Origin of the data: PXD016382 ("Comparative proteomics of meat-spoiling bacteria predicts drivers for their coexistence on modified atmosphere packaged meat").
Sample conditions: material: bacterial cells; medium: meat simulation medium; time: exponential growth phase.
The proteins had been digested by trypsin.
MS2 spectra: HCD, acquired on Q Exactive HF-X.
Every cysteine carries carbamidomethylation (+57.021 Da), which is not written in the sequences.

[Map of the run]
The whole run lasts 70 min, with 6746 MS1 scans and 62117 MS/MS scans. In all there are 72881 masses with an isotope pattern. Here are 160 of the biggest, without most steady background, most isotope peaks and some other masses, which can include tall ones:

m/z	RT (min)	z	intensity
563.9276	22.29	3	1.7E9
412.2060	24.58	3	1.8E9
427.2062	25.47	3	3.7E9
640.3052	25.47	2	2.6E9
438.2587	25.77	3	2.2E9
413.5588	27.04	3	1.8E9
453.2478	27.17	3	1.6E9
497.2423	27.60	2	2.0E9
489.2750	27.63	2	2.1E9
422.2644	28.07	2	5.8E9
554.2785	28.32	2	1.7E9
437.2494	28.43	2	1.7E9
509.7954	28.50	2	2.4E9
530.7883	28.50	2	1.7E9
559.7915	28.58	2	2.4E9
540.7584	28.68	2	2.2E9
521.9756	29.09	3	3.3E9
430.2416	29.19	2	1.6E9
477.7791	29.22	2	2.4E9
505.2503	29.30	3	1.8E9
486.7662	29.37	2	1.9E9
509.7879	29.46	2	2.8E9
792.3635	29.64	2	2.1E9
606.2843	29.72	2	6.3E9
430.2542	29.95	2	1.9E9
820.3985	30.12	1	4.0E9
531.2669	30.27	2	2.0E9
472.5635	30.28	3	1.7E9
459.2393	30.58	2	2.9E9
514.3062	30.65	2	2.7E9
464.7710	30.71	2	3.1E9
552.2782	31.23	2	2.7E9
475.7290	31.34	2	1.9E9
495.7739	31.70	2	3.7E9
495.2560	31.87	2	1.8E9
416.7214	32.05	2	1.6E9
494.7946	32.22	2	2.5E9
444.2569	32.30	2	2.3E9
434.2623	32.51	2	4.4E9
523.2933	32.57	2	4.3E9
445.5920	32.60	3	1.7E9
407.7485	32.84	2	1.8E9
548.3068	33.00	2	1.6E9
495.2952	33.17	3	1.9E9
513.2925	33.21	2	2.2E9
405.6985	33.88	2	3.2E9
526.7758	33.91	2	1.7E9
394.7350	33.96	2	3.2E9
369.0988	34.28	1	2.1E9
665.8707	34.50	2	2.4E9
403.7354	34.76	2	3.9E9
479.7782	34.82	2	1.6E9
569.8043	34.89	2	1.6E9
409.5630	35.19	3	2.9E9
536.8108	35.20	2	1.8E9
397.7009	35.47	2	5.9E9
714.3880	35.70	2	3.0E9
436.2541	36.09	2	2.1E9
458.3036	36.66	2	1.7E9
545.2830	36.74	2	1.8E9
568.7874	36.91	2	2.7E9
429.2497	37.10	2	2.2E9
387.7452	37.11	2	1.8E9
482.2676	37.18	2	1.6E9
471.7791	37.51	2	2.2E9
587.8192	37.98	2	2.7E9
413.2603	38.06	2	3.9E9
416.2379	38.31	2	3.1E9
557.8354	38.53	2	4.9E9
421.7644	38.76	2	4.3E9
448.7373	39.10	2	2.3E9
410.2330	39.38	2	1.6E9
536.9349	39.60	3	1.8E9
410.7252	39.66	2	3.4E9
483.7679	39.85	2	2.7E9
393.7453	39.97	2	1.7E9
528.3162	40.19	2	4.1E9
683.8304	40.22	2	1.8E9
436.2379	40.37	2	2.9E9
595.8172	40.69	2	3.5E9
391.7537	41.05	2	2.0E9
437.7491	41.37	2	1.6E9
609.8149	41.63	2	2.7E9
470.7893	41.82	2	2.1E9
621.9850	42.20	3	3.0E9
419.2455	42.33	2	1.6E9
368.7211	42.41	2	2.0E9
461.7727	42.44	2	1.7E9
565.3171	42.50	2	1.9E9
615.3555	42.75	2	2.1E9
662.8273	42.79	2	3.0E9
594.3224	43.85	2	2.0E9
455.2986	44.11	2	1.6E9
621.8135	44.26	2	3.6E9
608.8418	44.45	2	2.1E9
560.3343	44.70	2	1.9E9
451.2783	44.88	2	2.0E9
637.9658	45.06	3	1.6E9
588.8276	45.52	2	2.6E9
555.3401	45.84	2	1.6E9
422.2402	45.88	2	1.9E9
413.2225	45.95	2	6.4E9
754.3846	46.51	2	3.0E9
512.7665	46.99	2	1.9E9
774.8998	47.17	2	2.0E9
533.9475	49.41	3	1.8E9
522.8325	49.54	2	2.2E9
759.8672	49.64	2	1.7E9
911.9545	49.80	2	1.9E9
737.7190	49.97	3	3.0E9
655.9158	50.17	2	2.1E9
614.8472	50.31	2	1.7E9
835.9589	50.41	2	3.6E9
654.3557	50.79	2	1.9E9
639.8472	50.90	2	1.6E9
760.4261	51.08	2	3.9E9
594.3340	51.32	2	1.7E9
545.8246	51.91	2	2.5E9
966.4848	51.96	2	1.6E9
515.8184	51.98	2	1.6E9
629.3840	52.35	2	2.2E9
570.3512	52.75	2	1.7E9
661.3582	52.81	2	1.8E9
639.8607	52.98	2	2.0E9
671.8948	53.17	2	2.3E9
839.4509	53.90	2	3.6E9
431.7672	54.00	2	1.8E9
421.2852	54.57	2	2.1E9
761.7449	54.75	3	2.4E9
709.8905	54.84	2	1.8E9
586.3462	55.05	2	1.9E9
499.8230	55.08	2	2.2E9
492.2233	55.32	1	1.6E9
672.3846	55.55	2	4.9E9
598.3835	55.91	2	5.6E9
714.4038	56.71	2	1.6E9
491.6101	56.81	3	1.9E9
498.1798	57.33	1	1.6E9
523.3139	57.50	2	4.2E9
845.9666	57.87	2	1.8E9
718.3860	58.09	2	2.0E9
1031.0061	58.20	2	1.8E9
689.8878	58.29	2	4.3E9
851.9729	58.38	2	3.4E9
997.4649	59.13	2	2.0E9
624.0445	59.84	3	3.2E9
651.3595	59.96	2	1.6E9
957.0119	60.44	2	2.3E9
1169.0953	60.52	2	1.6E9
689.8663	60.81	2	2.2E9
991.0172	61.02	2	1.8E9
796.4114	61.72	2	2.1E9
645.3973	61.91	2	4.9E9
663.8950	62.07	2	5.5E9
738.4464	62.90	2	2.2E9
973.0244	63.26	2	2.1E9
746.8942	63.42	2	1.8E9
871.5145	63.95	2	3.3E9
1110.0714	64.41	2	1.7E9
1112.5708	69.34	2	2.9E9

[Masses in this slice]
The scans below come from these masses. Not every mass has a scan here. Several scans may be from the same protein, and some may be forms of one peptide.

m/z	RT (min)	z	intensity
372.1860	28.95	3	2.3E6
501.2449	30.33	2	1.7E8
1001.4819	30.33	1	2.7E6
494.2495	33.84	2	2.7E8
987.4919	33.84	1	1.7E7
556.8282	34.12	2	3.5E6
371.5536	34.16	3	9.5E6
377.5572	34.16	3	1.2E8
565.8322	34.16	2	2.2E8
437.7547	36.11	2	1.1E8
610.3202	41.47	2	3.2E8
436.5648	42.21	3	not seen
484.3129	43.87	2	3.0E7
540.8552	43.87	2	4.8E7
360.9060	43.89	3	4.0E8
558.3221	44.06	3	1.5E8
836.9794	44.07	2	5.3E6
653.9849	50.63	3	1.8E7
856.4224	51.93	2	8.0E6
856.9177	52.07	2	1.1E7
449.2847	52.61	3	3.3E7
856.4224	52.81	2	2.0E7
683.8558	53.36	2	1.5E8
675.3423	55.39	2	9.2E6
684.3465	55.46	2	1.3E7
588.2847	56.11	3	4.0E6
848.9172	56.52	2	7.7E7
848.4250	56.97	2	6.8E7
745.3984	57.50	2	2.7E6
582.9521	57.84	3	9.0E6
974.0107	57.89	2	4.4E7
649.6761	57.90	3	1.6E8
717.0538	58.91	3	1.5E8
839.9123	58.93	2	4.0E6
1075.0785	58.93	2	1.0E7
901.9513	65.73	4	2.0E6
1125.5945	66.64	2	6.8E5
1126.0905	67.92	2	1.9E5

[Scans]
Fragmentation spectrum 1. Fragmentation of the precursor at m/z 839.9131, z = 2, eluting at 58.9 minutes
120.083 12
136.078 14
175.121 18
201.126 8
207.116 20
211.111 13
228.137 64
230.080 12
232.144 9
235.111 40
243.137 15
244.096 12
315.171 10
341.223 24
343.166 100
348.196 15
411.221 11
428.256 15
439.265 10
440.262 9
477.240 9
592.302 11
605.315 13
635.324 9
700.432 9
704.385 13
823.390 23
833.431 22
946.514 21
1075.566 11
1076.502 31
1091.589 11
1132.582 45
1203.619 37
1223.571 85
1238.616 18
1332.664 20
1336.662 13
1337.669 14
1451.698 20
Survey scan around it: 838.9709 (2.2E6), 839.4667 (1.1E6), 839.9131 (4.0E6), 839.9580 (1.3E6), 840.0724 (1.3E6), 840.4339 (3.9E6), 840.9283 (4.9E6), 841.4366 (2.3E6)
Fragment ions: 343.166 b3; 1223.571 y11; 228.137 b2; 1076.502 y10; 823.390 y7; 1451.698 y13; 175.121 y1; 1337.669 y12 isotope; 1336.662 y12; 211.111 b2-NH3; 120.083 Imm-F; 230.080 ND internal; 315.171 a3; 635.324 y5
Proposed peptides:
1. INDIFN[Ammonia-loss]GVGMTEMVR, 70%
From: Phosphopentomutase (deoB, A0A4R9CID2), if the peptide is right

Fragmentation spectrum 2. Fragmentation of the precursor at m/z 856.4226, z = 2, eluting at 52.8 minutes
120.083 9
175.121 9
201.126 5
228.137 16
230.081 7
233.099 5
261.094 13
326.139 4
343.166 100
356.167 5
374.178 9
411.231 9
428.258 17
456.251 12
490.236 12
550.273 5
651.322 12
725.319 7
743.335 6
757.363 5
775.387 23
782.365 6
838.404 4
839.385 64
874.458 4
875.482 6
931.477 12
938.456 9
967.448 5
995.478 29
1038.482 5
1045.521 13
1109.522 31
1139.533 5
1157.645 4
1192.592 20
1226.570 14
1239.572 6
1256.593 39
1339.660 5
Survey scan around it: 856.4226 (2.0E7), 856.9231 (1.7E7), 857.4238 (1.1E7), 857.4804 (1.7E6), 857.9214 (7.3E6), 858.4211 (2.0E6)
Fragment ions: 343.166 b3; 839.385 y7; 1256.593 y11; 1109.522 y10; 995.478 y9; 775.387 y7-CH4SO; 1192.592 y11-CH4SO; 428.258 a4; 228.137 b2; 1045.521 y10-CH4SO; 490.236 NDIF internal; 931.477 y9-CH4SO; 651.322 y5; 456.251 b4; 938.456 y8; 120.083 Imm-F; 175.121 y1; 230.081 ND internal; 782.365 y6; 1239.572 y11-NH3; 550.273 y4; 233.099 MT internal; 757.363 b7-NH3; 326.139 b3-NH3; 874.458 y8-CH4SO
Proposed peptides:
1. INDIFNGVGMTEM[Oxidation]VR, 99%
From: Phosphopentomutase (deoB, A0A4R9CID2)
Probably co-isolated: EMLISTALEDQYGDK, 2+, precursor 856.92. Ions: 261.094 b2; 374.178 b3; 725.319 y6; 967.448 y8; 1038.482 y9; 1139.533 y10; 1226.570 y11; 1339.660 y12

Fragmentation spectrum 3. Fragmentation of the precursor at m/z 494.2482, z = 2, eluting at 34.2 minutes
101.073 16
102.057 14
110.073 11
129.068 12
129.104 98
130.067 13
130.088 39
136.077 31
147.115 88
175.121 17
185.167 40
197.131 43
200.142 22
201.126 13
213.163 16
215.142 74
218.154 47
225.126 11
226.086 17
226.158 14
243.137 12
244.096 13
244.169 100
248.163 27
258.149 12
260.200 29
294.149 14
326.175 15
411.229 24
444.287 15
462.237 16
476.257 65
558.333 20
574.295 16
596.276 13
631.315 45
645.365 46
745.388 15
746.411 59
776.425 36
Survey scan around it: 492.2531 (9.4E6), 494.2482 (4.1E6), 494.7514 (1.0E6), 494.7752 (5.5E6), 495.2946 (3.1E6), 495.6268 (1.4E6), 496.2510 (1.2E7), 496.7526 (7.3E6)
Fragment ions: 129.104 y1-H2O; 147.115 y1; 631.315 y5; 130.088 y1-NH3; 136.077 Imm-Y; 248.163 y2; 411.229 y3; 226.086 b2-H2O; 574.295 y4; 102.057 a1; 244.096 b2
Proposed peptides:
1. ENLGYYTK, 99%
From: Phosphopentomutase (deoB, A0A4R9CID2)

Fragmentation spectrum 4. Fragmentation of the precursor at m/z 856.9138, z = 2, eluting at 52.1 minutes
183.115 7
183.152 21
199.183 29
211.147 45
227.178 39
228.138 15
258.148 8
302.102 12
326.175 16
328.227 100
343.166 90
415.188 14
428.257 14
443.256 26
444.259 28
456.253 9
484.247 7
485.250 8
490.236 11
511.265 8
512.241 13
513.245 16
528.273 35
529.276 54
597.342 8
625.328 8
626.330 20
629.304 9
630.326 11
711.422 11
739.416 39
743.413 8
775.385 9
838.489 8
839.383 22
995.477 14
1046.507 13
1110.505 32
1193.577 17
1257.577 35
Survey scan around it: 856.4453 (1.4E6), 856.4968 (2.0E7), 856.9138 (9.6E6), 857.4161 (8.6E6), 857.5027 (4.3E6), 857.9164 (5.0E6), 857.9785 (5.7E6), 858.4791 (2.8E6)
Fragment ions: 343.166 b3; 1257.577 y11; 1110.505 y10; 839.383 y7; 1193.577 y11-CH4SO; 228.138 b2; 995.477 y9; 428.257 a4; 1046.507 y10-CH4SO; 490.236 NDIF internal; 775.385 y7-CH4SO; 456.253 b4
Proposed peptides:
1. INDIFN[Deamidated]GVGMTEM[Oxidation]VR, 45%
2. INDIFN[Deamidated]GVGM[Oxidation]TEMVR, 45%
From: Phosphopentomutase (deoB, A0A4R9CID2)

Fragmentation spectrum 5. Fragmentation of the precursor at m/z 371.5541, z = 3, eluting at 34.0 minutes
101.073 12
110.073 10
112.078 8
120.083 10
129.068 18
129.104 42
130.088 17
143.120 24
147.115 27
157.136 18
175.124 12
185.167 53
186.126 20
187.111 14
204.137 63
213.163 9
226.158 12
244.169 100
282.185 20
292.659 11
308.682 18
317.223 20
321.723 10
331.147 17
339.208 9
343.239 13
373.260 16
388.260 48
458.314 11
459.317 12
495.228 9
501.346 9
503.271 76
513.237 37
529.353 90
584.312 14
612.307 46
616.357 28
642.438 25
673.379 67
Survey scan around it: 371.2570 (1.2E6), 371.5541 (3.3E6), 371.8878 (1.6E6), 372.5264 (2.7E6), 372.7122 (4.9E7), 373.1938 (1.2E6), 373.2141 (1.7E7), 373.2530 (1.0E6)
Fragment ions: 204.137 y2; 388.260 y4; 612.307 b6; 129.104 y1-H2O; 513.237 b5; 147.115 y1; 186.126 y2-H2O; 317.223 y3; 130.088 y1-NH3; 187.111 y2-NH3; 584.312 a6; 495.228 b5-H2O; 501.346 y5
Proposed peptides:
1. [Glu->pyro-Glu]-ETGKDVIAIGK, 70%
From: Phosphopentomutase (deoB, A0A4R9CID2), if the peptide is right

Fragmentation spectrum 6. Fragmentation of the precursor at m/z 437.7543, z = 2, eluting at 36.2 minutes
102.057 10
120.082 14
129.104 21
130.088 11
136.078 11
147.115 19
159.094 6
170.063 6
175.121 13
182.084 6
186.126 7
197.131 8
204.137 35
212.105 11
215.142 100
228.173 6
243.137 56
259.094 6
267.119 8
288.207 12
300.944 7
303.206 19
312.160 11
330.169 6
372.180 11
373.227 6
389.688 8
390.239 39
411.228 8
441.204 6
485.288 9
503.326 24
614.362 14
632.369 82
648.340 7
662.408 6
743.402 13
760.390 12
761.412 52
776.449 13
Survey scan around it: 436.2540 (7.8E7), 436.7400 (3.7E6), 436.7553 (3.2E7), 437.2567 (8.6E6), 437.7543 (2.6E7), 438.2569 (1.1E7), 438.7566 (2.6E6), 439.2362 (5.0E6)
Fragment ions: 215.142 a2; 632.369 y6; 243.137 b2; 761.412 y7; 390.239 y4; 204.137 y2; 503.326 y5; 129.104 y1-H2O; 147.115 y1; 303.206 y3; 614.362 y6-H2O; 743.402 y7-H2O; 372.180 b3; 312.160 EIS-H2O internal; 130.088 y1-NH3; 102.057 Imm-E; 186.126 y2-H2O; 330.169 EIS internal; 259.094 EE internal
Proposed peptides:
1. LEEISVGK, 99%
From: Phosphopentomutase (deoB, A0A4R9CID2)

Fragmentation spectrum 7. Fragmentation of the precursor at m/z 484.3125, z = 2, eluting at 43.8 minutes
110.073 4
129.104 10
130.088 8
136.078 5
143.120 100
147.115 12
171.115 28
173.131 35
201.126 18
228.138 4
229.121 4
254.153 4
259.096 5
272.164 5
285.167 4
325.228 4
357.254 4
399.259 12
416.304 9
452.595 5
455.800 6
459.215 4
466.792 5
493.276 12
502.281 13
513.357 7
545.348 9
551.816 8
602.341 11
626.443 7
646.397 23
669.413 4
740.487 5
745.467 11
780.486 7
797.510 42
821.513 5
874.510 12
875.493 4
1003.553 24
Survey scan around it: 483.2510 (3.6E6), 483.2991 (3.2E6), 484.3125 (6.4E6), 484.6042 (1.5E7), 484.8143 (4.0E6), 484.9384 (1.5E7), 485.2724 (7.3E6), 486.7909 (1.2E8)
Fragment ions: 143.120 a2; 797.510 y7; 171.115 b2; 147.115 y1; 399.259 y7²⁺; 129.104 y1-H2O; 130.088 y1-NH3; 513.357 y4; 780.486 y7-NH3; 626.443 y5; 455.800 y8²⁺; 740.487 y6; 821.513 b8; 228.138 b3; 357.254 y3
Proposed peptides:
1. GLGNIRPLK, 99%
From: Phosphopentomutase (deoB, A0A4R9CID2)

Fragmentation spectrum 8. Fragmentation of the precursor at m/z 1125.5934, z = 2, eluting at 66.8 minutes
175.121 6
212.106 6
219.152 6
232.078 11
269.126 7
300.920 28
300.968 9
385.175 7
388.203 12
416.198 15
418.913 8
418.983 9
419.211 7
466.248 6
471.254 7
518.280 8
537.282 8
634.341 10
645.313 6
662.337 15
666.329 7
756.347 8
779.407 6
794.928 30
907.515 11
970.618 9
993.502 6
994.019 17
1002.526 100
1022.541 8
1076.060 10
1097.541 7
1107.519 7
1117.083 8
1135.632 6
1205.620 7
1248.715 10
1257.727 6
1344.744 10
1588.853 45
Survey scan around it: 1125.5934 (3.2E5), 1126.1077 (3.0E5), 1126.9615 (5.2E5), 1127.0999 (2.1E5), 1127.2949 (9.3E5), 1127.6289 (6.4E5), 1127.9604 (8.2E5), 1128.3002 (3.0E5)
Fragment ions: 1002.526 y18²⁺; 1588.853 y14; 794.928 y14²⁺; 994.019 y18-NH3²⁺; 662.337 b6; 416.198 FPNG internal; 907.515 y8; 1248.715 y11; 1076.060 y19²⁺; 634.341 a6; 537.282 y5; 1117.083 prec-NH3²⁺; 1022.541 y9; 269.126 PNG internal; 666.329 y6; 645.313 b6-NH3; 212.106 PN internal; 175.121 y1; 1135.632 y10; 219.152 a2; 466.248 y4; 779.407 y7
Proposed peptides:
1. VFPNGFPQDLLDKIEAFSGR, 99%
From: Phosphopentomutase (deoB, A0A4R9CID2)

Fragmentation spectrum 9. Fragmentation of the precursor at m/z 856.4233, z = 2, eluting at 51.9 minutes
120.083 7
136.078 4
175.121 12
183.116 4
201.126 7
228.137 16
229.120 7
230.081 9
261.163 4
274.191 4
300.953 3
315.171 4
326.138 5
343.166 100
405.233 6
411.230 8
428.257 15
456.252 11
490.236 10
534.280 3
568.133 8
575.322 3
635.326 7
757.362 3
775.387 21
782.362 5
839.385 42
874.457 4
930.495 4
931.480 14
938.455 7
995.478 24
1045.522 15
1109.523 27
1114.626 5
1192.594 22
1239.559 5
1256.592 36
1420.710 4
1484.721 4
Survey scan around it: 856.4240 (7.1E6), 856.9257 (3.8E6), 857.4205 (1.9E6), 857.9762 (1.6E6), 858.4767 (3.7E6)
Same precursor as scan 2. A modification may sit on another residue here, which would move the fragments between the two sites. Shared peaks include scan 2's b4, y1, y6, y7, y8, y9, y10 and y11.
Fragment ions: 343.166 b3; 839.385 y7; 1256.592 y11; 1109.523 y10; 995.478 y9; 1192.594 y11-CH4SO; 775.387 y7-CH4SO; 228.137 b2; 1045.522 y10-CH4SO; 428.257 a4; 931.480 y9-CH4SO; 175.121 y1; 456.252 b4; 490.236 NDIF internal; 230.081 ND internal; 201.126 DI-CO internal; 229.120 DI internal; 938.455 y8; 120.083 Imm-F; 635.326 y5; 405.233 y3; 326.138 b3-NH3; 1239.559 y11-NH3; 782.362 y6; 315.171 a3; 274.191 y2; 261.163 IF internal; 874.457 y8-CH4SO; 1420.710 y13-CH4SO; 534.280 y4; 757.362 b7-NH3
Proposed peptides:
1. INDIFNGVGM[Oxidation]TEMVR, 99%
From: Phosphopentomutase (deoB, A0A4R9CID2)

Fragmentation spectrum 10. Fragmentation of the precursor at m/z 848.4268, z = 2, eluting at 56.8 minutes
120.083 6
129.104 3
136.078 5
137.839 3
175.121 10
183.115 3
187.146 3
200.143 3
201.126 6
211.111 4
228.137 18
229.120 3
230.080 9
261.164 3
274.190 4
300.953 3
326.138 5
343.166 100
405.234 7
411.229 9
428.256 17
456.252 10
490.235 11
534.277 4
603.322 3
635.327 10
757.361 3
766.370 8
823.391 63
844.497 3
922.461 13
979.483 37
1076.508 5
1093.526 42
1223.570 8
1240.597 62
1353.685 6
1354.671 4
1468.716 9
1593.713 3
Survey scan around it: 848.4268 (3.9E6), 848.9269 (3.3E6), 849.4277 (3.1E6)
Compared with scan 2, the neutral mass is about 15.99 Da lighter. Shared peaks include that scan's b2, b3, b4 and y1. Shifted by that mass: scan 2's y4 to 534.277, y5 to 635.327, y6 to 766.370, y7 to 823.391, y8 to 922.461.
Fragment ions: 343.166 b3; 823.391 y7; 1240.597 y11; 1093.526 y10; 979.483 y9; 228.137 b2; 428.256 a4; 922.461 y8; 490.235 NDIF internal; 175.121 y1; 456.252 b4; 635.327 y5; 1468.716 y13; 230.080 ND internal; 1223.570 y11-NH3; 766.370 y6; 405.234 y3; 120.083 Imm-F; 1353.685 y12; 201.126 DI-CO internal; 1076.508 y10-NH3; 326.138 b3-NH3; 534.277 y4; 211.111 b2-NH3; 274.190 y2; 261.164 IF internal; 757.361 b7-NH3; 229.120 DI internal; 200.143 a2; 603.322 b5
Proposed peptides:
1. INDIFNGVGMTEMVR, 99%
From: Phosphopentomutase (deoB, A0A4R9CID2)

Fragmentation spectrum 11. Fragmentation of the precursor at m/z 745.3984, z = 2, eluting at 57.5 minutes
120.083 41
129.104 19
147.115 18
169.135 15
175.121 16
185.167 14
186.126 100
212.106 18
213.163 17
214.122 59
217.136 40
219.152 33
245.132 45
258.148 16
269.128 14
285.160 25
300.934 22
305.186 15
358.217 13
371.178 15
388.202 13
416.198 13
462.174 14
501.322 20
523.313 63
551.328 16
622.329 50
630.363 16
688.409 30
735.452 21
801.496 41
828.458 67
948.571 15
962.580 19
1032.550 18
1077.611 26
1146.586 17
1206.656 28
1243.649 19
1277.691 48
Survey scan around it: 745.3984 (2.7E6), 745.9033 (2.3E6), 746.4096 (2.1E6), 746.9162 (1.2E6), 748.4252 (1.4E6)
Fragment ions: 828.458 y7; 622.329 y11²⁺; 120.083 Imm-F; 219.152 a2; 129.104 y1-H2O; 1243.649 y11; 147.115 y1; 1032.550 y9; 1146.586 y10; 269.128 PNG internal; 416.198 FPNG internal
Proposed peptides:
1. VFPNGFPQDLLDK, 90%
From: Phosphopentomutase (deoB, A0A4R9CID2)
Probably co-isolated: NVAEDGGIALFVGTK, 2+, precursor 745.91. Ions: 214.122 b2; 285.160 b3; 305.186 y3; 551.328 y5; 735.452 y7; 962.580 y10; 1077.611 y11; 1206.656 y12; 1277.691 y13

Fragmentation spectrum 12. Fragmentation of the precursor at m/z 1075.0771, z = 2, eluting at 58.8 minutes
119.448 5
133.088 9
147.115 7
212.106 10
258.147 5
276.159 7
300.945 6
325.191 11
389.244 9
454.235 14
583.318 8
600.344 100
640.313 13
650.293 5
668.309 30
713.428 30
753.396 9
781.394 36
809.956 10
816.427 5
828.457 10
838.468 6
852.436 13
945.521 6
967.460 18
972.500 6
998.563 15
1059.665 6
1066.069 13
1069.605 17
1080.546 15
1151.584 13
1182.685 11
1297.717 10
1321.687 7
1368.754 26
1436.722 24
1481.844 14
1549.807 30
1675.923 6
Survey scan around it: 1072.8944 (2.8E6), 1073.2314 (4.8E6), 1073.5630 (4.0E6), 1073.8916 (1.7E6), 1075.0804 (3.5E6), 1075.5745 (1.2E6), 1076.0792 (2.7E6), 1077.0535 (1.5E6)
Fragment ions: 600.344 y5; 781.394 b8; 668.309 b7; 713.428 y6; 1549.807 b16; 1368.754 y13; 1436.722 b15; 967.460 b10; 1069.605 y10; 1080.546 b11; 998.563 y9; 454.235 PNLE internal; 1481.844 y14; 640.313 a7; 852.436 b9; 1066.069 prec-H2O²⁺; 1151.584 b12; 1182.685 y11; 325.191 IPN internal; 212.106 PN internal; 1297.717 y12; 828.457 y7; 809.956 y15²⁺; 753.396 a8; 389.244 y3; 583.318 y5-NH3; 276.159 y2; 147.115 y1; 1321.687 b14; 838.468 y16²⁺; 1675.923 y16; 258.147 y2-H2O; 650.293 b7-H2O
Proposed peptides:
1. GSDTLGHIADIAGLDIPNLEK, 99%
From: Phosphopentomutase (deoB, A0A4R9CID2)

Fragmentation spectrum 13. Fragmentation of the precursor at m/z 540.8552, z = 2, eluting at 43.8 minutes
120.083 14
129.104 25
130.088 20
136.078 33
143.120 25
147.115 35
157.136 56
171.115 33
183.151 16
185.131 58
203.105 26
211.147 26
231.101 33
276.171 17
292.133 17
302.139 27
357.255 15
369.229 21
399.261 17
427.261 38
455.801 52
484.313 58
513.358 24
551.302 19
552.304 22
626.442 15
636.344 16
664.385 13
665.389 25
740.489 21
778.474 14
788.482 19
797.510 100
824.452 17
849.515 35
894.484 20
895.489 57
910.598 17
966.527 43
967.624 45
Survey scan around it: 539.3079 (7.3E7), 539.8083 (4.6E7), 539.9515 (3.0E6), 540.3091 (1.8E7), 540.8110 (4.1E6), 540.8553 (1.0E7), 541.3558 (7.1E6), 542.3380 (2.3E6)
Compared with scan 7, this peptide measures about 113.09 Da heavier. The two peak together, so the shorter may have broken off the longer in the ion source. The peaks in common include scan 7's y1, y3, y4, y5, y6, y7, y7²⁺ and y8²⁺.
Fragment ions: 797.510 y7; 484.313 y9²⁺; 455.801 y8²⁺; 967.624 y9; 147.115 y1; 171.115 b2; 129.104 y1-H2O; 143.120 a2; 513.358 y4; 740.489 y6; 130.088 y1-NH3; 910.598 y8; 399.261 y7²⁺; 357.255 y3; 626.442 y5
Proposed peptides:
1. LGLGNIRPLK, 99%
From: Phosphopentomutase (deoB, A0A4R9CID2)

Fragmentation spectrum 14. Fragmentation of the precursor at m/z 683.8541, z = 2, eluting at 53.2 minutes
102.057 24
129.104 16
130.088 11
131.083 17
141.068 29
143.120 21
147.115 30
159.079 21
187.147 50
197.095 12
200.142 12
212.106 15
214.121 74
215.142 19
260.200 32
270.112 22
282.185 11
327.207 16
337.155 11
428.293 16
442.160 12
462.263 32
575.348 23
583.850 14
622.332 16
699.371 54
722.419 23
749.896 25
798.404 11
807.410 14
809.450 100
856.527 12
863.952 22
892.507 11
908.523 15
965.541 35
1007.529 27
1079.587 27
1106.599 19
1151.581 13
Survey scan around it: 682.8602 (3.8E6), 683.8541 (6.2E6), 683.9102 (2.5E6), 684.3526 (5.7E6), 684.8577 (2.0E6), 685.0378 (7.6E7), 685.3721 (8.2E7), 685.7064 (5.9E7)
Fragment ions: 809.450 y7; 965.541 y9; 462.263 y4; 260.200 y2; 147.115 y1; 141.068 b2-H2O; 1079.587 y10; 102.057 Imm-E; 575.348 y5; 722.419 y6; 270.112 b3-H2O; 159.079 b2; 131.083 a2; 129.104 y1-H2O; 908.523 y8; 442.160 b5-NH3; 130.088 y1-NH3
Proposed peptides:
1. GTENGVSFLSDLK, 99%
From: Phosphopentomutase (deoB, A0A4R9CID2)

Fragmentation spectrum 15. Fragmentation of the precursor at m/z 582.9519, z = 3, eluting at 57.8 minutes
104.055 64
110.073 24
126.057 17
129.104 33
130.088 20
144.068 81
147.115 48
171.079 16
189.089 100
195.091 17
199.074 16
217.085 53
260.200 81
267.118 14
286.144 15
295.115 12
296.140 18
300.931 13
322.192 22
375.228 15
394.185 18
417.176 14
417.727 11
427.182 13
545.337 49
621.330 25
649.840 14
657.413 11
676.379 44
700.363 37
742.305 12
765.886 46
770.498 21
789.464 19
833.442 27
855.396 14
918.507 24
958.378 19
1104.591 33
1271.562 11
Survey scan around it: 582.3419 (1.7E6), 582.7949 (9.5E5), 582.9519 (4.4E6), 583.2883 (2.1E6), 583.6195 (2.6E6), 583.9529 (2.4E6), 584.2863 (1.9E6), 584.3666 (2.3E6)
Fragment ions: 189.089 a2; 260.200 y2; 104.055 Imm-M; 217.085 b2; 545.337 y5; 147.115 y1; 765.886 y13²⁺; 676.379 y6; 700.363 y12²⁺; 1104.591 y9; 129.104 y1-H2O; 621.330 y10²⁺; 918.507 y8; 110.073 Imm-H; 130.088 y1-NH3; 789.464 y7; 958.378 b8; 296.140 TGH internal; 195.091 GH internal; 199.074 b2-H2O; 286.144 GLD internal; 375.228 y3; 649.840 y11²⁺; 427.182 MTGH internal
Proposed peptides:
1. DTMTGHWEIMGLDIK, 99%
From: Phosphopentomutase (deoB, A0A4R9CID2)

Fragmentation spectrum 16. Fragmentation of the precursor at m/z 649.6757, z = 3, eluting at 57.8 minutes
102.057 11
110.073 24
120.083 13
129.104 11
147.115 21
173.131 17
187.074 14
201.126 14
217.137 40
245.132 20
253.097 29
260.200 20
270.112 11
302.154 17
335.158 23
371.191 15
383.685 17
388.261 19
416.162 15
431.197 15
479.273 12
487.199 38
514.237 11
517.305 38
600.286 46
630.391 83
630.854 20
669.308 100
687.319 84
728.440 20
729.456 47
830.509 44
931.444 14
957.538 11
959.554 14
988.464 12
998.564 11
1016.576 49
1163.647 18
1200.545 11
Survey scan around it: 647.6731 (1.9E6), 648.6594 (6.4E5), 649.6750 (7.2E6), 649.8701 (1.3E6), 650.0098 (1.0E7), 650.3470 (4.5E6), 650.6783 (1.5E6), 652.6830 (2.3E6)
Fragment ions: 669.308 b6-H2O; 687.319 b6; 630.391 y5; 1016.576 y9; 729.456 y6; 600.286 b5; 830.509 y7; 217.137 PF-CO internal; 487.199 b4; 517.305 y4; 253.097 b2; 110.073 Imm-H; 335.158 b6-H2O²⁺; 147.115 y1; 630.854 y11²⁺; 260.200 y2; 245.132 PF internal; 388.261 y3; 1163.647 y10; 383.685 b7-H2O²⁺; 173.131 LS-CO internal; 302.154 PFG internal; 416.162 b3; 431.197 PFGE internal; 201.126 LS internal; 931.444 b8; 959.554 y8; 187.074 GE internal; 120.083 Imm-F; 988.464 b9; 129.104 y1-H2O; 102.057 Imm-E; 998.564 y9-H2O; 1200.545 b11-H2O
Proposed peptides:
1. HDYALSPFGETVLEQLK, 99%
From: Phosphopentomutase (deoB, A0A4R9CID2)

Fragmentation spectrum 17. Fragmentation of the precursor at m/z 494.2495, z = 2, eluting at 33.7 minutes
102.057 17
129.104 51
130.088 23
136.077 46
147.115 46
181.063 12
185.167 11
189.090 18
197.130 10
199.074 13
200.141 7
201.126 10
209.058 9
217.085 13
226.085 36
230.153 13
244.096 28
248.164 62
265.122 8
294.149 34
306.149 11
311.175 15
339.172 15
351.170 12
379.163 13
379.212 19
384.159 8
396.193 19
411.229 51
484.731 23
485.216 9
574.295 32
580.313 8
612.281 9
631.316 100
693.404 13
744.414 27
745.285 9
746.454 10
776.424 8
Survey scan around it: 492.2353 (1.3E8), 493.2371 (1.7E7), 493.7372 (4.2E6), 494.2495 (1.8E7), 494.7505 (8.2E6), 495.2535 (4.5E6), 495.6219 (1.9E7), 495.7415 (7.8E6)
The same precursor as scan 3. The peaks in common include that scan's b2, y1, y2, y3, y4 and y5.
Fragment ions: 631.316 y5; 248.164 y2; 411.229 y3; 129.104 y1-H2O; 136.077 Imm-Y; 147.115 y1; 226.085 b2-H2O; 574.295 y4; 244.096 b2; 130.088 y1-NH3; 396.193 b4-H2O; 102.057 a1; 339.172 b3-H2O; 230.153 y2-H2O; 265.122 YT internal; 384.159 GYY internal
Proposed peptides:
1. ENLGYYTK, 99%
From: Phosphopentomutase (deoB, A0A4R9CID2)

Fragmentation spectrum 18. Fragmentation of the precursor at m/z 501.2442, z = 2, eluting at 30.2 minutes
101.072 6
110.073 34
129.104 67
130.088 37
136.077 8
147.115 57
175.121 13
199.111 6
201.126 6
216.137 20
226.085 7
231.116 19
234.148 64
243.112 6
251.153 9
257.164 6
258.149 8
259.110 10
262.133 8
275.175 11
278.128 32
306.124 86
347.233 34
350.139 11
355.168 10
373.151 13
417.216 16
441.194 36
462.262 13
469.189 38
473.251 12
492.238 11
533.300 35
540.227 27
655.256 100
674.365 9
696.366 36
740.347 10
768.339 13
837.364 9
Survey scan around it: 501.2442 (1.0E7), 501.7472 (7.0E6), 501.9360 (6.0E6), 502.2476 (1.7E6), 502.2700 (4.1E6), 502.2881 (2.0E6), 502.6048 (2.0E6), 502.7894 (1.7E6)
Fragment ions: 655.256 b6; 306.124 b3; 129.104 y1-H2O; 234.148 y2; 147.115 y1; 469.189 b4; 130.088 y1-NH3; 441.194 a4; 696.366 y6; 533.300 y5; 110.073 Imm-H; 347.233 y3; 278.128 a3; 540.227 b5; 216.137 y2-H2O; 417.216 y7²⁺; 768.339 b7; 462.262 y4; 492.238 prec-H2O²⁺; 350.139 YAD internal; 740.347 a7; 837.364 b8-H2O; 258.149 y5-H2O²⁺; 136.077 Imm-Y; 101.072 Imm-Q; 201.126 IS internal
Proposed peptides:
1. [Gln->pyro-Glu]-QGHYADISK, 99%
From: Phosphopentomutase (deoB, A0A4R9CID2)

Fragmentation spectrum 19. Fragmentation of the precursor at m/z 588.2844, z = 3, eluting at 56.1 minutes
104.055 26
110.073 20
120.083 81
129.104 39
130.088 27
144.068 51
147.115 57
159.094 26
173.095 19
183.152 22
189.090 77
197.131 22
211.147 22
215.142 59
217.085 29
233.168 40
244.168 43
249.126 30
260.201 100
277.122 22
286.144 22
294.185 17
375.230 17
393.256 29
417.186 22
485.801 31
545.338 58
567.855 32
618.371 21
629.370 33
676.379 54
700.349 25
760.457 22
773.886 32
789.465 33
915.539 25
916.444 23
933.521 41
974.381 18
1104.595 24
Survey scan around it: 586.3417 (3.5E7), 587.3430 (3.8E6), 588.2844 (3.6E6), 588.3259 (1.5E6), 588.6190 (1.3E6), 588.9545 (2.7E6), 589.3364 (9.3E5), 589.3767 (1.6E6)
Compared with scan 15, the neutral mass is about 16.00 Da heavier. Shared peaks include scan 15's b2, y1, y2, y3, y5, y6, y7 and y9. Moved by the same mass, divided by the ion's charge: that scan's b8 to 974.381, y13²⁺ to 773.886.
Fragment ions: 260.201 y2; 189.090 a2; 545.338 y5; 147.115 y1; 676.379 y6; 129.104 y1-H2O; 789.465 y7; 773.886 y13²⁺; 217.085 b2; 130.088 y1-NH3; 159.094 Imm-W; 104.055 Imm-M; 1104.595 y9; 417.186 MGLD internal; 286.144 GLD internal; 110.073 Imm-H; 974.381 b8; 375.230 y3
Proposed peptides:
1. DTM[Oxidation]TGHWEIMGLDIK, 99%
From: Phosphopentomutase (deoB, A0A4R9CID2)

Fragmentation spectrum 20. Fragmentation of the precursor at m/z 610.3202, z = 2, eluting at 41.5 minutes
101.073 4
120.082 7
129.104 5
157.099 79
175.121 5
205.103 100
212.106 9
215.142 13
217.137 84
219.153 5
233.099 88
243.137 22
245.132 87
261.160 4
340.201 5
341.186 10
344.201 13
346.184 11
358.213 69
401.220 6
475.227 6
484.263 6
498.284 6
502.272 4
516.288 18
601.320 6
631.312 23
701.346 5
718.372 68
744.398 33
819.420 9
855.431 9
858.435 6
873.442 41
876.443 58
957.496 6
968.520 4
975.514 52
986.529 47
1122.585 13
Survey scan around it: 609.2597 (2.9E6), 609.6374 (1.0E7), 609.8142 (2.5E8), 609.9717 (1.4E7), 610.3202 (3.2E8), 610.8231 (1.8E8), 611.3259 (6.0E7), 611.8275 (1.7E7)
Fragment ions: 245.132 b2; 217.137 a2; 157.099 VG internal; 718.372 y6; 876.443 y8; 975.514 y9; 344.201 b3; 1122.585 y10; 819.420 y7; 120.082 Imm-F; 484.263 b5-H2O; 858.435 y8-H2O; 401.220 b4; 957.496 y9-H2O; 601.320 prec-H2O²⁺; 129.104 VG-CO internal; 701.346 y6-NH3; 175.121 y1; 502.272 b5; 101.073 Imm-Q
Proposed peptides:
1. PFVGTPGNFQR, 99%
From: Phosphopentomutase (deoB, A0A4R9CID2)

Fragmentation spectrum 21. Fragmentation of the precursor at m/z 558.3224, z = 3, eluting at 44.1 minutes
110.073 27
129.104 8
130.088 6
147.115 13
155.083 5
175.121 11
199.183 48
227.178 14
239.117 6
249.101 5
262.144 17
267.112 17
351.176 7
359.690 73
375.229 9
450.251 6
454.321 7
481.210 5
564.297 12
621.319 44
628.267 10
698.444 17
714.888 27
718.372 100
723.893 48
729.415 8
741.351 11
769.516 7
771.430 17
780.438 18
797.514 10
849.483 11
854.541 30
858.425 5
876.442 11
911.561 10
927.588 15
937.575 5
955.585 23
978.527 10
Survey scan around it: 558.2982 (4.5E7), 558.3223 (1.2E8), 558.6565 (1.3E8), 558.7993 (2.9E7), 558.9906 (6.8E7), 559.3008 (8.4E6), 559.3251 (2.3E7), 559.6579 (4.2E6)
Relative to scan 20, the neutral mass is about 453.32 Da heavier. Shared peaks include scan 20's y1, y6 and y8. Moved by the same mass: scan 20's b2 to 698.444 (b6 here), b3 to 797.514 (b7 here), b4 to 854.541 (b8 here), b5 to 955.585 (b9 here).
Fragment ions: 718.372 y6; 359.690 y6²⁺; 199.183 a2; 723.893 y13²⁺; 621.319 y5; 854.541 b8; 714.888 y13-H2O²⁺; 955.585 b9; 780.438 y14²⁺; 771.430 y14-H2O²⁺; 698.444 b6; 927.588 a9; 227.178 b2; 564.297 y4; 175.121 y1; 876.442 y8; 797.514 b7; 769.516 a7; 454.321 b4; 351.176 y6-NH3²⁺; 450.251 y3; 858.425 y8-H2O; 155.083 PG internal; 937.575 b9-H2O
Proposed peptides:
1. IIARPFVGTPGNFQR, 99%
From: Phosphopentomutase (deoB, A0A4R9CID2)
Probably co-isolated: HEVDFILDK, 2+, precursor 558.30. Ions: 147.115 y1; 262.144 y2; 267.112 b2; 375.229 y3; 481.210 b4; 849.483 y7; 978.527 y8

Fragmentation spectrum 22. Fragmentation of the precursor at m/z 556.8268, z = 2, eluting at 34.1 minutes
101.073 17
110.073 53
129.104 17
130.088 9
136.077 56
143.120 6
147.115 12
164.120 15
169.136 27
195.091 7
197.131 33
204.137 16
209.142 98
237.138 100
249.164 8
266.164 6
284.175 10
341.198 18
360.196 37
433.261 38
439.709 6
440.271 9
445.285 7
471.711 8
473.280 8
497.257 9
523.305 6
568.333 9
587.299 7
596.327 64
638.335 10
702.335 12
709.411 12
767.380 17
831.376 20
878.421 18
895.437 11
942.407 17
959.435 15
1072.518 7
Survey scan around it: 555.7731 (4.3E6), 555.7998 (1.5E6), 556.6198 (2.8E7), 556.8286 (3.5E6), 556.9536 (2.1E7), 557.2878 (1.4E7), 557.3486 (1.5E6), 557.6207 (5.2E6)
Fragment ions: -
Proposed peptides: no confident match

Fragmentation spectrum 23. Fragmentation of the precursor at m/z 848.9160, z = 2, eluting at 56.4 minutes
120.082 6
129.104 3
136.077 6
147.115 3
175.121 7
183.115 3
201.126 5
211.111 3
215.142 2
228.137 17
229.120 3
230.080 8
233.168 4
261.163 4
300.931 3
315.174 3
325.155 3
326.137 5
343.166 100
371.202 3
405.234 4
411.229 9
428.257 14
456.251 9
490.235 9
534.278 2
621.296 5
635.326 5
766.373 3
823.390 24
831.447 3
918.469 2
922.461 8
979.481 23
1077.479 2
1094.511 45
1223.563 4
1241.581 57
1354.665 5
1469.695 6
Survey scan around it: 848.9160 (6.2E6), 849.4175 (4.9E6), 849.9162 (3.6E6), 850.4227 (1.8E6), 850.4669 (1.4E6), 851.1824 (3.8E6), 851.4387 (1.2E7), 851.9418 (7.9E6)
Relative to scan 10, the neutral mass is about 0.98 Da heavier. Shared peaks include that scan's y1, y3, y4, y5, y6, y7, y8 and y9. Shifted by that mass: scan 10's y10 to 1094.511, y11 to 1241.581, y12 to 1354.665, y13 to 1469.695.
Fragment ions: 343.166 b3; 1241.581 y11; 1094.511 y10; 823.390 y7; 979.481 y9; 228.137 b2; 428.257 a4; 490.235 NDIF internal; 456.251 b4; 230.080 ND internal; 922.461 y8; 175.121 y1; 1469.695 y13; 120.082 Imm-F; 635.326 y5; 621.296 y11²⁺; 1354.665 y12; 201.126 DI-CO internal; 326.137 b3-NH3; 261.163 IF internal; 405.234 y3; 1223.563 y11-H2O; 233.168 IF-CO internal; 211.111 b2-NH3; 315.174 a3; 766.373 y6; 229.120 DI internal; 325.155 b3-H2O; 1077.479 y10-NH3; 534.278 y4
Proposed peptides:
1. INDIFN[Deamidated]GVGMTEMVR, 99%
From: Phosphopentomutase (deoB, A0A4R9CID2)

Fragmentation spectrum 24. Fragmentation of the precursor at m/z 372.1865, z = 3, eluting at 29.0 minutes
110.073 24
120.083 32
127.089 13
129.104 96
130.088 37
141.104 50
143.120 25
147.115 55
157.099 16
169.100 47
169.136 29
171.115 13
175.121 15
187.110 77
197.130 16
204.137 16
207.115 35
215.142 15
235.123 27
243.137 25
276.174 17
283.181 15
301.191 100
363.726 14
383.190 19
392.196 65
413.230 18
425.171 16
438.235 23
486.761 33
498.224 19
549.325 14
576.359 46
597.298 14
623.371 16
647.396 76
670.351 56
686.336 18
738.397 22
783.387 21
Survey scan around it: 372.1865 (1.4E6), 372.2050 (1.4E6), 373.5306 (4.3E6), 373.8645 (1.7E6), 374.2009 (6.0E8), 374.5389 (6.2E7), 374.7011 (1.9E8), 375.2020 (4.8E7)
Fragment ions: 392.196 y7²⁺; 120.083 Imm-F; 110.073 Imm-H; 783.387 y7; 383.190 y7-H2O²⁺; 686.336 y6; 413.230 y3; 276.174 y2; 157.099 a2; 175.121 y1
Proposed peptides:
1. PSFPGTDHTR, 45%
From: Phosphopentomutase (deoB, A0A4R9CID2), if the peptide is right

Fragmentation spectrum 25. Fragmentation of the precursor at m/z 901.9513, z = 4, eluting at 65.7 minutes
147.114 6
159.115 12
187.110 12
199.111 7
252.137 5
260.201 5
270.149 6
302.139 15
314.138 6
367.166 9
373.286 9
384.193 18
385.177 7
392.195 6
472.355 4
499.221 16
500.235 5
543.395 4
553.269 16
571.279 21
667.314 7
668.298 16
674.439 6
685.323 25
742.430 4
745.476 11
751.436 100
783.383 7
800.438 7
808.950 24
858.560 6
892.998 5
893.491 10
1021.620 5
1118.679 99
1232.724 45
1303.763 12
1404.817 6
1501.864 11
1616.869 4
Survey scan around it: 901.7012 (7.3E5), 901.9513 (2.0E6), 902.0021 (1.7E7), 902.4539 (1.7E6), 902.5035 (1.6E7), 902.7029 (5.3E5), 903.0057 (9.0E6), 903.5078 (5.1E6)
Fragment ions: -
Proposed peptides: not identified

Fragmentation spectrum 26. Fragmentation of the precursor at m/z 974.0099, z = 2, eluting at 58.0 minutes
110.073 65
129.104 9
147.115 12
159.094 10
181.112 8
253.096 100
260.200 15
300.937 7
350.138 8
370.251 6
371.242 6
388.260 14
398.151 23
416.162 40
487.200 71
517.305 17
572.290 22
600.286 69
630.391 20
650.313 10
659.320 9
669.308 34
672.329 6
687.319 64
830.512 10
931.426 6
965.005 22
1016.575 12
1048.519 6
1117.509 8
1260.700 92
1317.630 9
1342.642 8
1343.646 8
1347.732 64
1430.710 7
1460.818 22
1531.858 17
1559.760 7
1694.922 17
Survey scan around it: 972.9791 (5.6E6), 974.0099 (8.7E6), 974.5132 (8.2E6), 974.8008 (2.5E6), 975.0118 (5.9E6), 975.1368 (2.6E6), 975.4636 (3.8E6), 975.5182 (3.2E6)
The same neutral mass as scan 16, at another charge and at about the same time. The peaks in common include scan 16's b6, y1, y2, y3, y4, y5, y7 and y9.
Fragment ions: 253.096 b2; 1260.700 y11; 487.200 b4; 600.286 b5; 110.073 Imm-H; 687.319 b6; 1347.732 y12; 416.162 b3; 669.308 b6-H2O; 398.151 b3-H2O; 1460.818 y13; 572.290 a5; 965.005 prec-H2O²⁺; 630.391 y5; 1531.858 y14; 1694.922 y15; 517.305 y4; 260.200 y2; 388.260 y3; 1016.575 y9; 147.115 y1; 650.313 b12-H2O²⁺; 830.512 y7; 1317.630 b12; 129.104 y1-H2O; 659.320 b12²⁺; 350.138 DYA internal; 1117.509 b10; 1430.710 b13; 1559.760 b14; 370.251 y3-H2O
Proposed peptides:
1. HDYALSPFGETVLEQLK, 99%
From: Phosphopentomutase (deoB, A0A4R9CID2)

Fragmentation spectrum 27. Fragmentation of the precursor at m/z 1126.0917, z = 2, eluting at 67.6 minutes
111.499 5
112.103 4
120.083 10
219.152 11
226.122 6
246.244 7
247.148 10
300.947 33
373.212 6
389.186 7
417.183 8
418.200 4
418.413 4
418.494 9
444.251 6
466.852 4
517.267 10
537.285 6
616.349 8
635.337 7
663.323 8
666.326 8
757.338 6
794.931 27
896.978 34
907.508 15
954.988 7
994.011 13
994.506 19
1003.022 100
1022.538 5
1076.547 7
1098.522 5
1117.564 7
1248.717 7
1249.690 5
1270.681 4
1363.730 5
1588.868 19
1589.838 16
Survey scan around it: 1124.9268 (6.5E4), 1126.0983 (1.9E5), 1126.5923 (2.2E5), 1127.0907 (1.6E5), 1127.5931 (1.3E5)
Against scan 8, the neutral mass is about 1.00 Da heavier. Shared peaks include that scan's y5, y6, y8, y9, y11, y14 and y14²⁺. Shifted by that mass, divided by the ion's charge: that scan's b6 to 663.323, y18²⁺ to 1003.022, y19²⁺ to 1076.547.
Fragment ions: 1003.022 y18²⁺; 896.978 y16²⁺; 794.931 y14²⁺; 1588.868 y14; 994.506 y18-NH3²⁺; 907.508 y8; 994.011 y18-H2O²⁺; 219.152 a2; 120.083 Imm-F; 247.148 b2; 417.183 FPN[Deamidated]G internal; 616.349 y11-NH3²⁺; 663.323 b6; 666.326 y6; 1248.717 y11; 1076.547 y19²⁺; 1117.564 prec-NH3²⁺; 537.285 y5; 226.122 PQ internal; 1363.730 y12; 1022.538 y9; 1098.522 b10-H2O
Proposed peptides:
1. VFPN[Deamidated]GFPQDLLDKIEAFSGR, 98%
From: Phosphopentomutase (deoB, A0A4R9CID2)

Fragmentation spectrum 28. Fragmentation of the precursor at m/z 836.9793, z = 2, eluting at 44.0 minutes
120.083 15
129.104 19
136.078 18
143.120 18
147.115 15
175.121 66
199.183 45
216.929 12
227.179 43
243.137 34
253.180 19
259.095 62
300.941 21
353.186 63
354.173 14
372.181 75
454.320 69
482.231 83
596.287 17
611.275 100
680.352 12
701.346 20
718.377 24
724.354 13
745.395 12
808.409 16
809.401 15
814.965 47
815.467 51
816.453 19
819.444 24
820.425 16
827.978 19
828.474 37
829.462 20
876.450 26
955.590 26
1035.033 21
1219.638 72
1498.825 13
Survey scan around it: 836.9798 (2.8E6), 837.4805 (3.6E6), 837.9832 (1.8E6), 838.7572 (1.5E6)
The same neutral mass as scan 21, in a different charge state and at about the same time. Shared peaks include scan 21's b2, b4, b9, y1, y6 and y8.
Fragment ions: 1219.638 y11; 454.320 b4; 175.121 y1; 199.183 a2; 227.179 b2; 828.474 prec-NH3²⁺; 955.590 b9; 876.450 y8; 718.377 y6; 701.346 y6-NH3; 827.978 prec-H2O²⁺; 120.083 Imm-F; 1498.825 b14
Proposed peptides:
1. IIARPFVGTPGNFQR, 90%
From: Phosphopentomutase (deoB, A0A4R9CID2)

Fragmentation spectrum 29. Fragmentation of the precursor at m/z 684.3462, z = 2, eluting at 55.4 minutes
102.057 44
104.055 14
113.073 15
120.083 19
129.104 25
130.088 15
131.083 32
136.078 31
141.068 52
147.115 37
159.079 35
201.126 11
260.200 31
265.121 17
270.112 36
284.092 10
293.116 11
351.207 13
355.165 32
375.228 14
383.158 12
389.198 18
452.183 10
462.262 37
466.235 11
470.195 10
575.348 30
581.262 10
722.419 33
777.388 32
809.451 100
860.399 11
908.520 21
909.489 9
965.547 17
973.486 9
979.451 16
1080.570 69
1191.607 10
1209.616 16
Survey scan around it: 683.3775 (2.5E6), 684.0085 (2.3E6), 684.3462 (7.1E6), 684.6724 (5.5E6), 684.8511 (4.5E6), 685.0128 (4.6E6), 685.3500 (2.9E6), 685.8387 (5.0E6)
Compared with scan 14, this peptide measures about 0.98 Da heavier. The peaks in common include that scan's y1, y2, y4, y5, y6, y7, y8 and y9. Shifted by that mass: that scan's y10 to 1080.570.
Fragment ions: 809.451 y7; 1080.570 y10; 141.068 b2-H2O; 102.057 Imm-E; 147.115 y1; 462.262 y4; 270.112 b3-H2O; 159.079 b2; 722.419 y6; 131.083 a2; 260.200 y2; 575.348 y5; 129.104 y1-H2O; 908.520 y8; 120.083 Imm-F; 965.547 y9; 1209.616 y11; 130.088 y1-NH3; 375.228 y3; 201.126 LS internal; 1191.607 y11-H2O
Proposed peptides:
1. GTEN[Deamidated]GVSFLSDLK, 99%
From: Phosphopentomutase (deoB, A0A4R9CID2)

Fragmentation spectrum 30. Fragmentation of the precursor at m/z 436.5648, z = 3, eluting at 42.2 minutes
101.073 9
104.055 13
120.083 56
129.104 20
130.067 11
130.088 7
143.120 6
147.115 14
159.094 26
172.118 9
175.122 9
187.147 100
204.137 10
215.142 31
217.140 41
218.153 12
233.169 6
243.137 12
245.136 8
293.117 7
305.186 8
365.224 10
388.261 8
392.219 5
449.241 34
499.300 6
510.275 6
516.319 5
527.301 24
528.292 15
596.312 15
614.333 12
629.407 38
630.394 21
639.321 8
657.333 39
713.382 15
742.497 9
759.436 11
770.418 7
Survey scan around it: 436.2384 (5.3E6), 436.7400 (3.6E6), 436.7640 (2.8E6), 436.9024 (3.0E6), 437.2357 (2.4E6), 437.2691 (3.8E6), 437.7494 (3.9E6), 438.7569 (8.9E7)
Fragment ions: -
Proposed peptides: no reliable match

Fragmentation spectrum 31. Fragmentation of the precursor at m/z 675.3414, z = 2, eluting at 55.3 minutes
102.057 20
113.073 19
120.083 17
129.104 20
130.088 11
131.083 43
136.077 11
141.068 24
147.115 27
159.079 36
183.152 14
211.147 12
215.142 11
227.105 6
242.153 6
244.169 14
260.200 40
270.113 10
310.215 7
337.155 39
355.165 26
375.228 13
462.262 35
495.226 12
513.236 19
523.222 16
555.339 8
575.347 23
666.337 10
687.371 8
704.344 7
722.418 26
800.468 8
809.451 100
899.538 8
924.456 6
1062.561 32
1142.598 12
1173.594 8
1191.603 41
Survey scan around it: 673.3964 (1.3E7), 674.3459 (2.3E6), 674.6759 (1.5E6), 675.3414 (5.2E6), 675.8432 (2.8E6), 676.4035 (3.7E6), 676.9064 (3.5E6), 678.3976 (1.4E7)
Against scan 14, the neutral mass is about 17.03 Da lighter. Shared peaks include scan 14's b2, y1, y2, y4, y5, y6 and y7. Moved by the same mass: that scan's y10 to 1062.561.
Fragment ions: 809.451 y7; 131.083 a2; 1191.603 y11; 260.200 y2; 159.079 b2; 462.262 y4; 1062.561 y10; 147.115 y1; 722.418 y6; 141.068 b2-H2O; 575.347 y5; 129.104 y1-H2O; 102.057 Imm-E; 120.083 Imm-F; 523.222 b6-H2O; 375.228 y3; 130.088 y1-NH3; 666.337 prec-H2O²⁺; 270.113 b3-H2O; 1173.594 y11-H2O
Proposed peptides:
1. GTEN[Ammonia-loss]GVSFLSDLK, 70%
From: Phosphopentomutase (deoB, A0A4R9CID2), if the peptide is right

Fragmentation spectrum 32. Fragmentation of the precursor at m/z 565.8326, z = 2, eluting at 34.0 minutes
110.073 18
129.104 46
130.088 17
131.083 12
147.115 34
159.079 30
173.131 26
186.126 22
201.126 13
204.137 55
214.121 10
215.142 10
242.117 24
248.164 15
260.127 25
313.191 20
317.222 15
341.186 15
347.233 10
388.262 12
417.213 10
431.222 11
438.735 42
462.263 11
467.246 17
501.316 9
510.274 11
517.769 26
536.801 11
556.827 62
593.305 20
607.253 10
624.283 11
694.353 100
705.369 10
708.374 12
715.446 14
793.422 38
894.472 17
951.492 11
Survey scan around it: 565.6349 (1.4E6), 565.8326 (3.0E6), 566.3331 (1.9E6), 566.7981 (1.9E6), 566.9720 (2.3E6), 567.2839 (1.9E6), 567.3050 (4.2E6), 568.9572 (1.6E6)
Fragment ions: 556.827 prec-H2O²⁺; 204.137 y2; 129.104 y1-H2O; 147.115 y1; 260.127 a3; 186.126 y2-H2O; 130.088 y1-NH3; 317.222 y3; 715.446 y7; 388.262 y4
Proposed peptides:
1. ETGKDVIAIGK, 99%
From: Phosphopentomutase (deoB, A0A4R9CID2)

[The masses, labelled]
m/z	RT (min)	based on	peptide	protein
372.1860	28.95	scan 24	PSFPGTDHTR (only a guess)	deoB, if the peptide is right
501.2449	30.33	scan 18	[Gln->pyro-Glu]-QGHYADISK	deoB
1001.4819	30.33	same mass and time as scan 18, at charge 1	[Gln->pyro-Glu]-QGHYADISK	deoB
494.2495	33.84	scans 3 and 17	ENLGYYTK	deoB
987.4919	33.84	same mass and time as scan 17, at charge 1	ENLGYYTK	deoB
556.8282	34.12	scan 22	unlabelled	-
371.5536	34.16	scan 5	[Glu->pyro-Glu]-ETGKDVIAIGK (uncertain)	deoB, if the peptide is right
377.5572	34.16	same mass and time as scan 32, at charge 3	ETGKDVIAIGK	deoB
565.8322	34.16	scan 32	ETGKDVIAIGK	deoB
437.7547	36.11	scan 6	LEEISVGK	deoB
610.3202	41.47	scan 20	PFVGTPGNFQR	deoB
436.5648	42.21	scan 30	unlabelled	-
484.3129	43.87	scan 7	GLGNIRPLK	deoB
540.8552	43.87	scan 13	LGLGNIRPLK	deoB
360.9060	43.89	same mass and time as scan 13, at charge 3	LGLGNIRPLK	deoB
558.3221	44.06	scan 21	IIARPFVGTPGNFQR	deoB
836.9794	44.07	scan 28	IIARPFVGTPGNFQR	deoB
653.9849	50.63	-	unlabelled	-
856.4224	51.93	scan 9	INDIFNGVGM[Oxidation]TEMVR	deoB
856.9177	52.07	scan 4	INDIFN[Deamidated]GVGMTEM[Oxidation]VR (site uncertain)	deoB
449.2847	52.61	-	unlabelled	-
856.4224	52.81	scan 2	INDIFNGVGMTEM[Oxidation]VR	deoB
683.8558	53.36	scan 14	GTENGVSFLSDLK	deoB
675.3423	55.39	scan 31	GTEN[Ammonia-loss]GVSFLSDLK (uncertain)	deoB, if the peptide is right
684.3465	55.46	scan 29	GTEN[Deamidated]GVSFLSDLK	deoB
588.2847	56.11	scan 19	DTM[Oxidation]TGHWEIMGLDIK	deoB
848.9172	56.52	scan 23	INDIFN[Deamidated]GVGMTEMVR	deoB
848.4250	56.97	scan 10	INDIFNGVGMTEMVR	deoB
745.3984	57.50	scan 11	VFPNGFPQDLLDK	deoB
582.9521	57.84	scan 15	DTMTGHWEIMGLDIK	deoB
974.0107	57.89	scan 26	HDYALSPFGETVLEQLK	deoB
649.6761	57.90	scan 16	HDYALSPFGETVLEQLK	deoB
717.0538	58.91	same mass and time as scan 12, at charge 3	GSDTLGHIADIAGLDIPNLEK	deoB
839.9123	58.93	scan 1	INDIFN[Ammonia-loss]GVGMTEMVR (uncertain)	deoB, if the peptide is right
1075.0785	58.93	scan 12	GSDTLGHIADIAGLDIPNLEK	deoB
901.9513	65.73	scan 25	unlabelled	-
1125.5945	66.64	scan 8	VFPNGFPQDLLDKIEAFSGR	deoB
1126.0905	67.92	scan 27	VFPN[Deamidated]GFPQDLLDKIEAFSGR	deoB

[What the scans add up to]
- Scans 2, 3, 4, 6, 7, 8, 9, 10, 11, 12, 13, 14, 15, 16, 17, 18, 19, 20, 21, 23, 26, 27, 28, 29 and 32: 15 peptides of Phosphopentomutase (deoB, A0A4R9CID2). These scans cover residues 28-58, 65-95, 100-119, 191-205, 210-252, 358-366 and 376-388 of its 388 residues. Scans 1, 5, 24 and 31 may belong here too.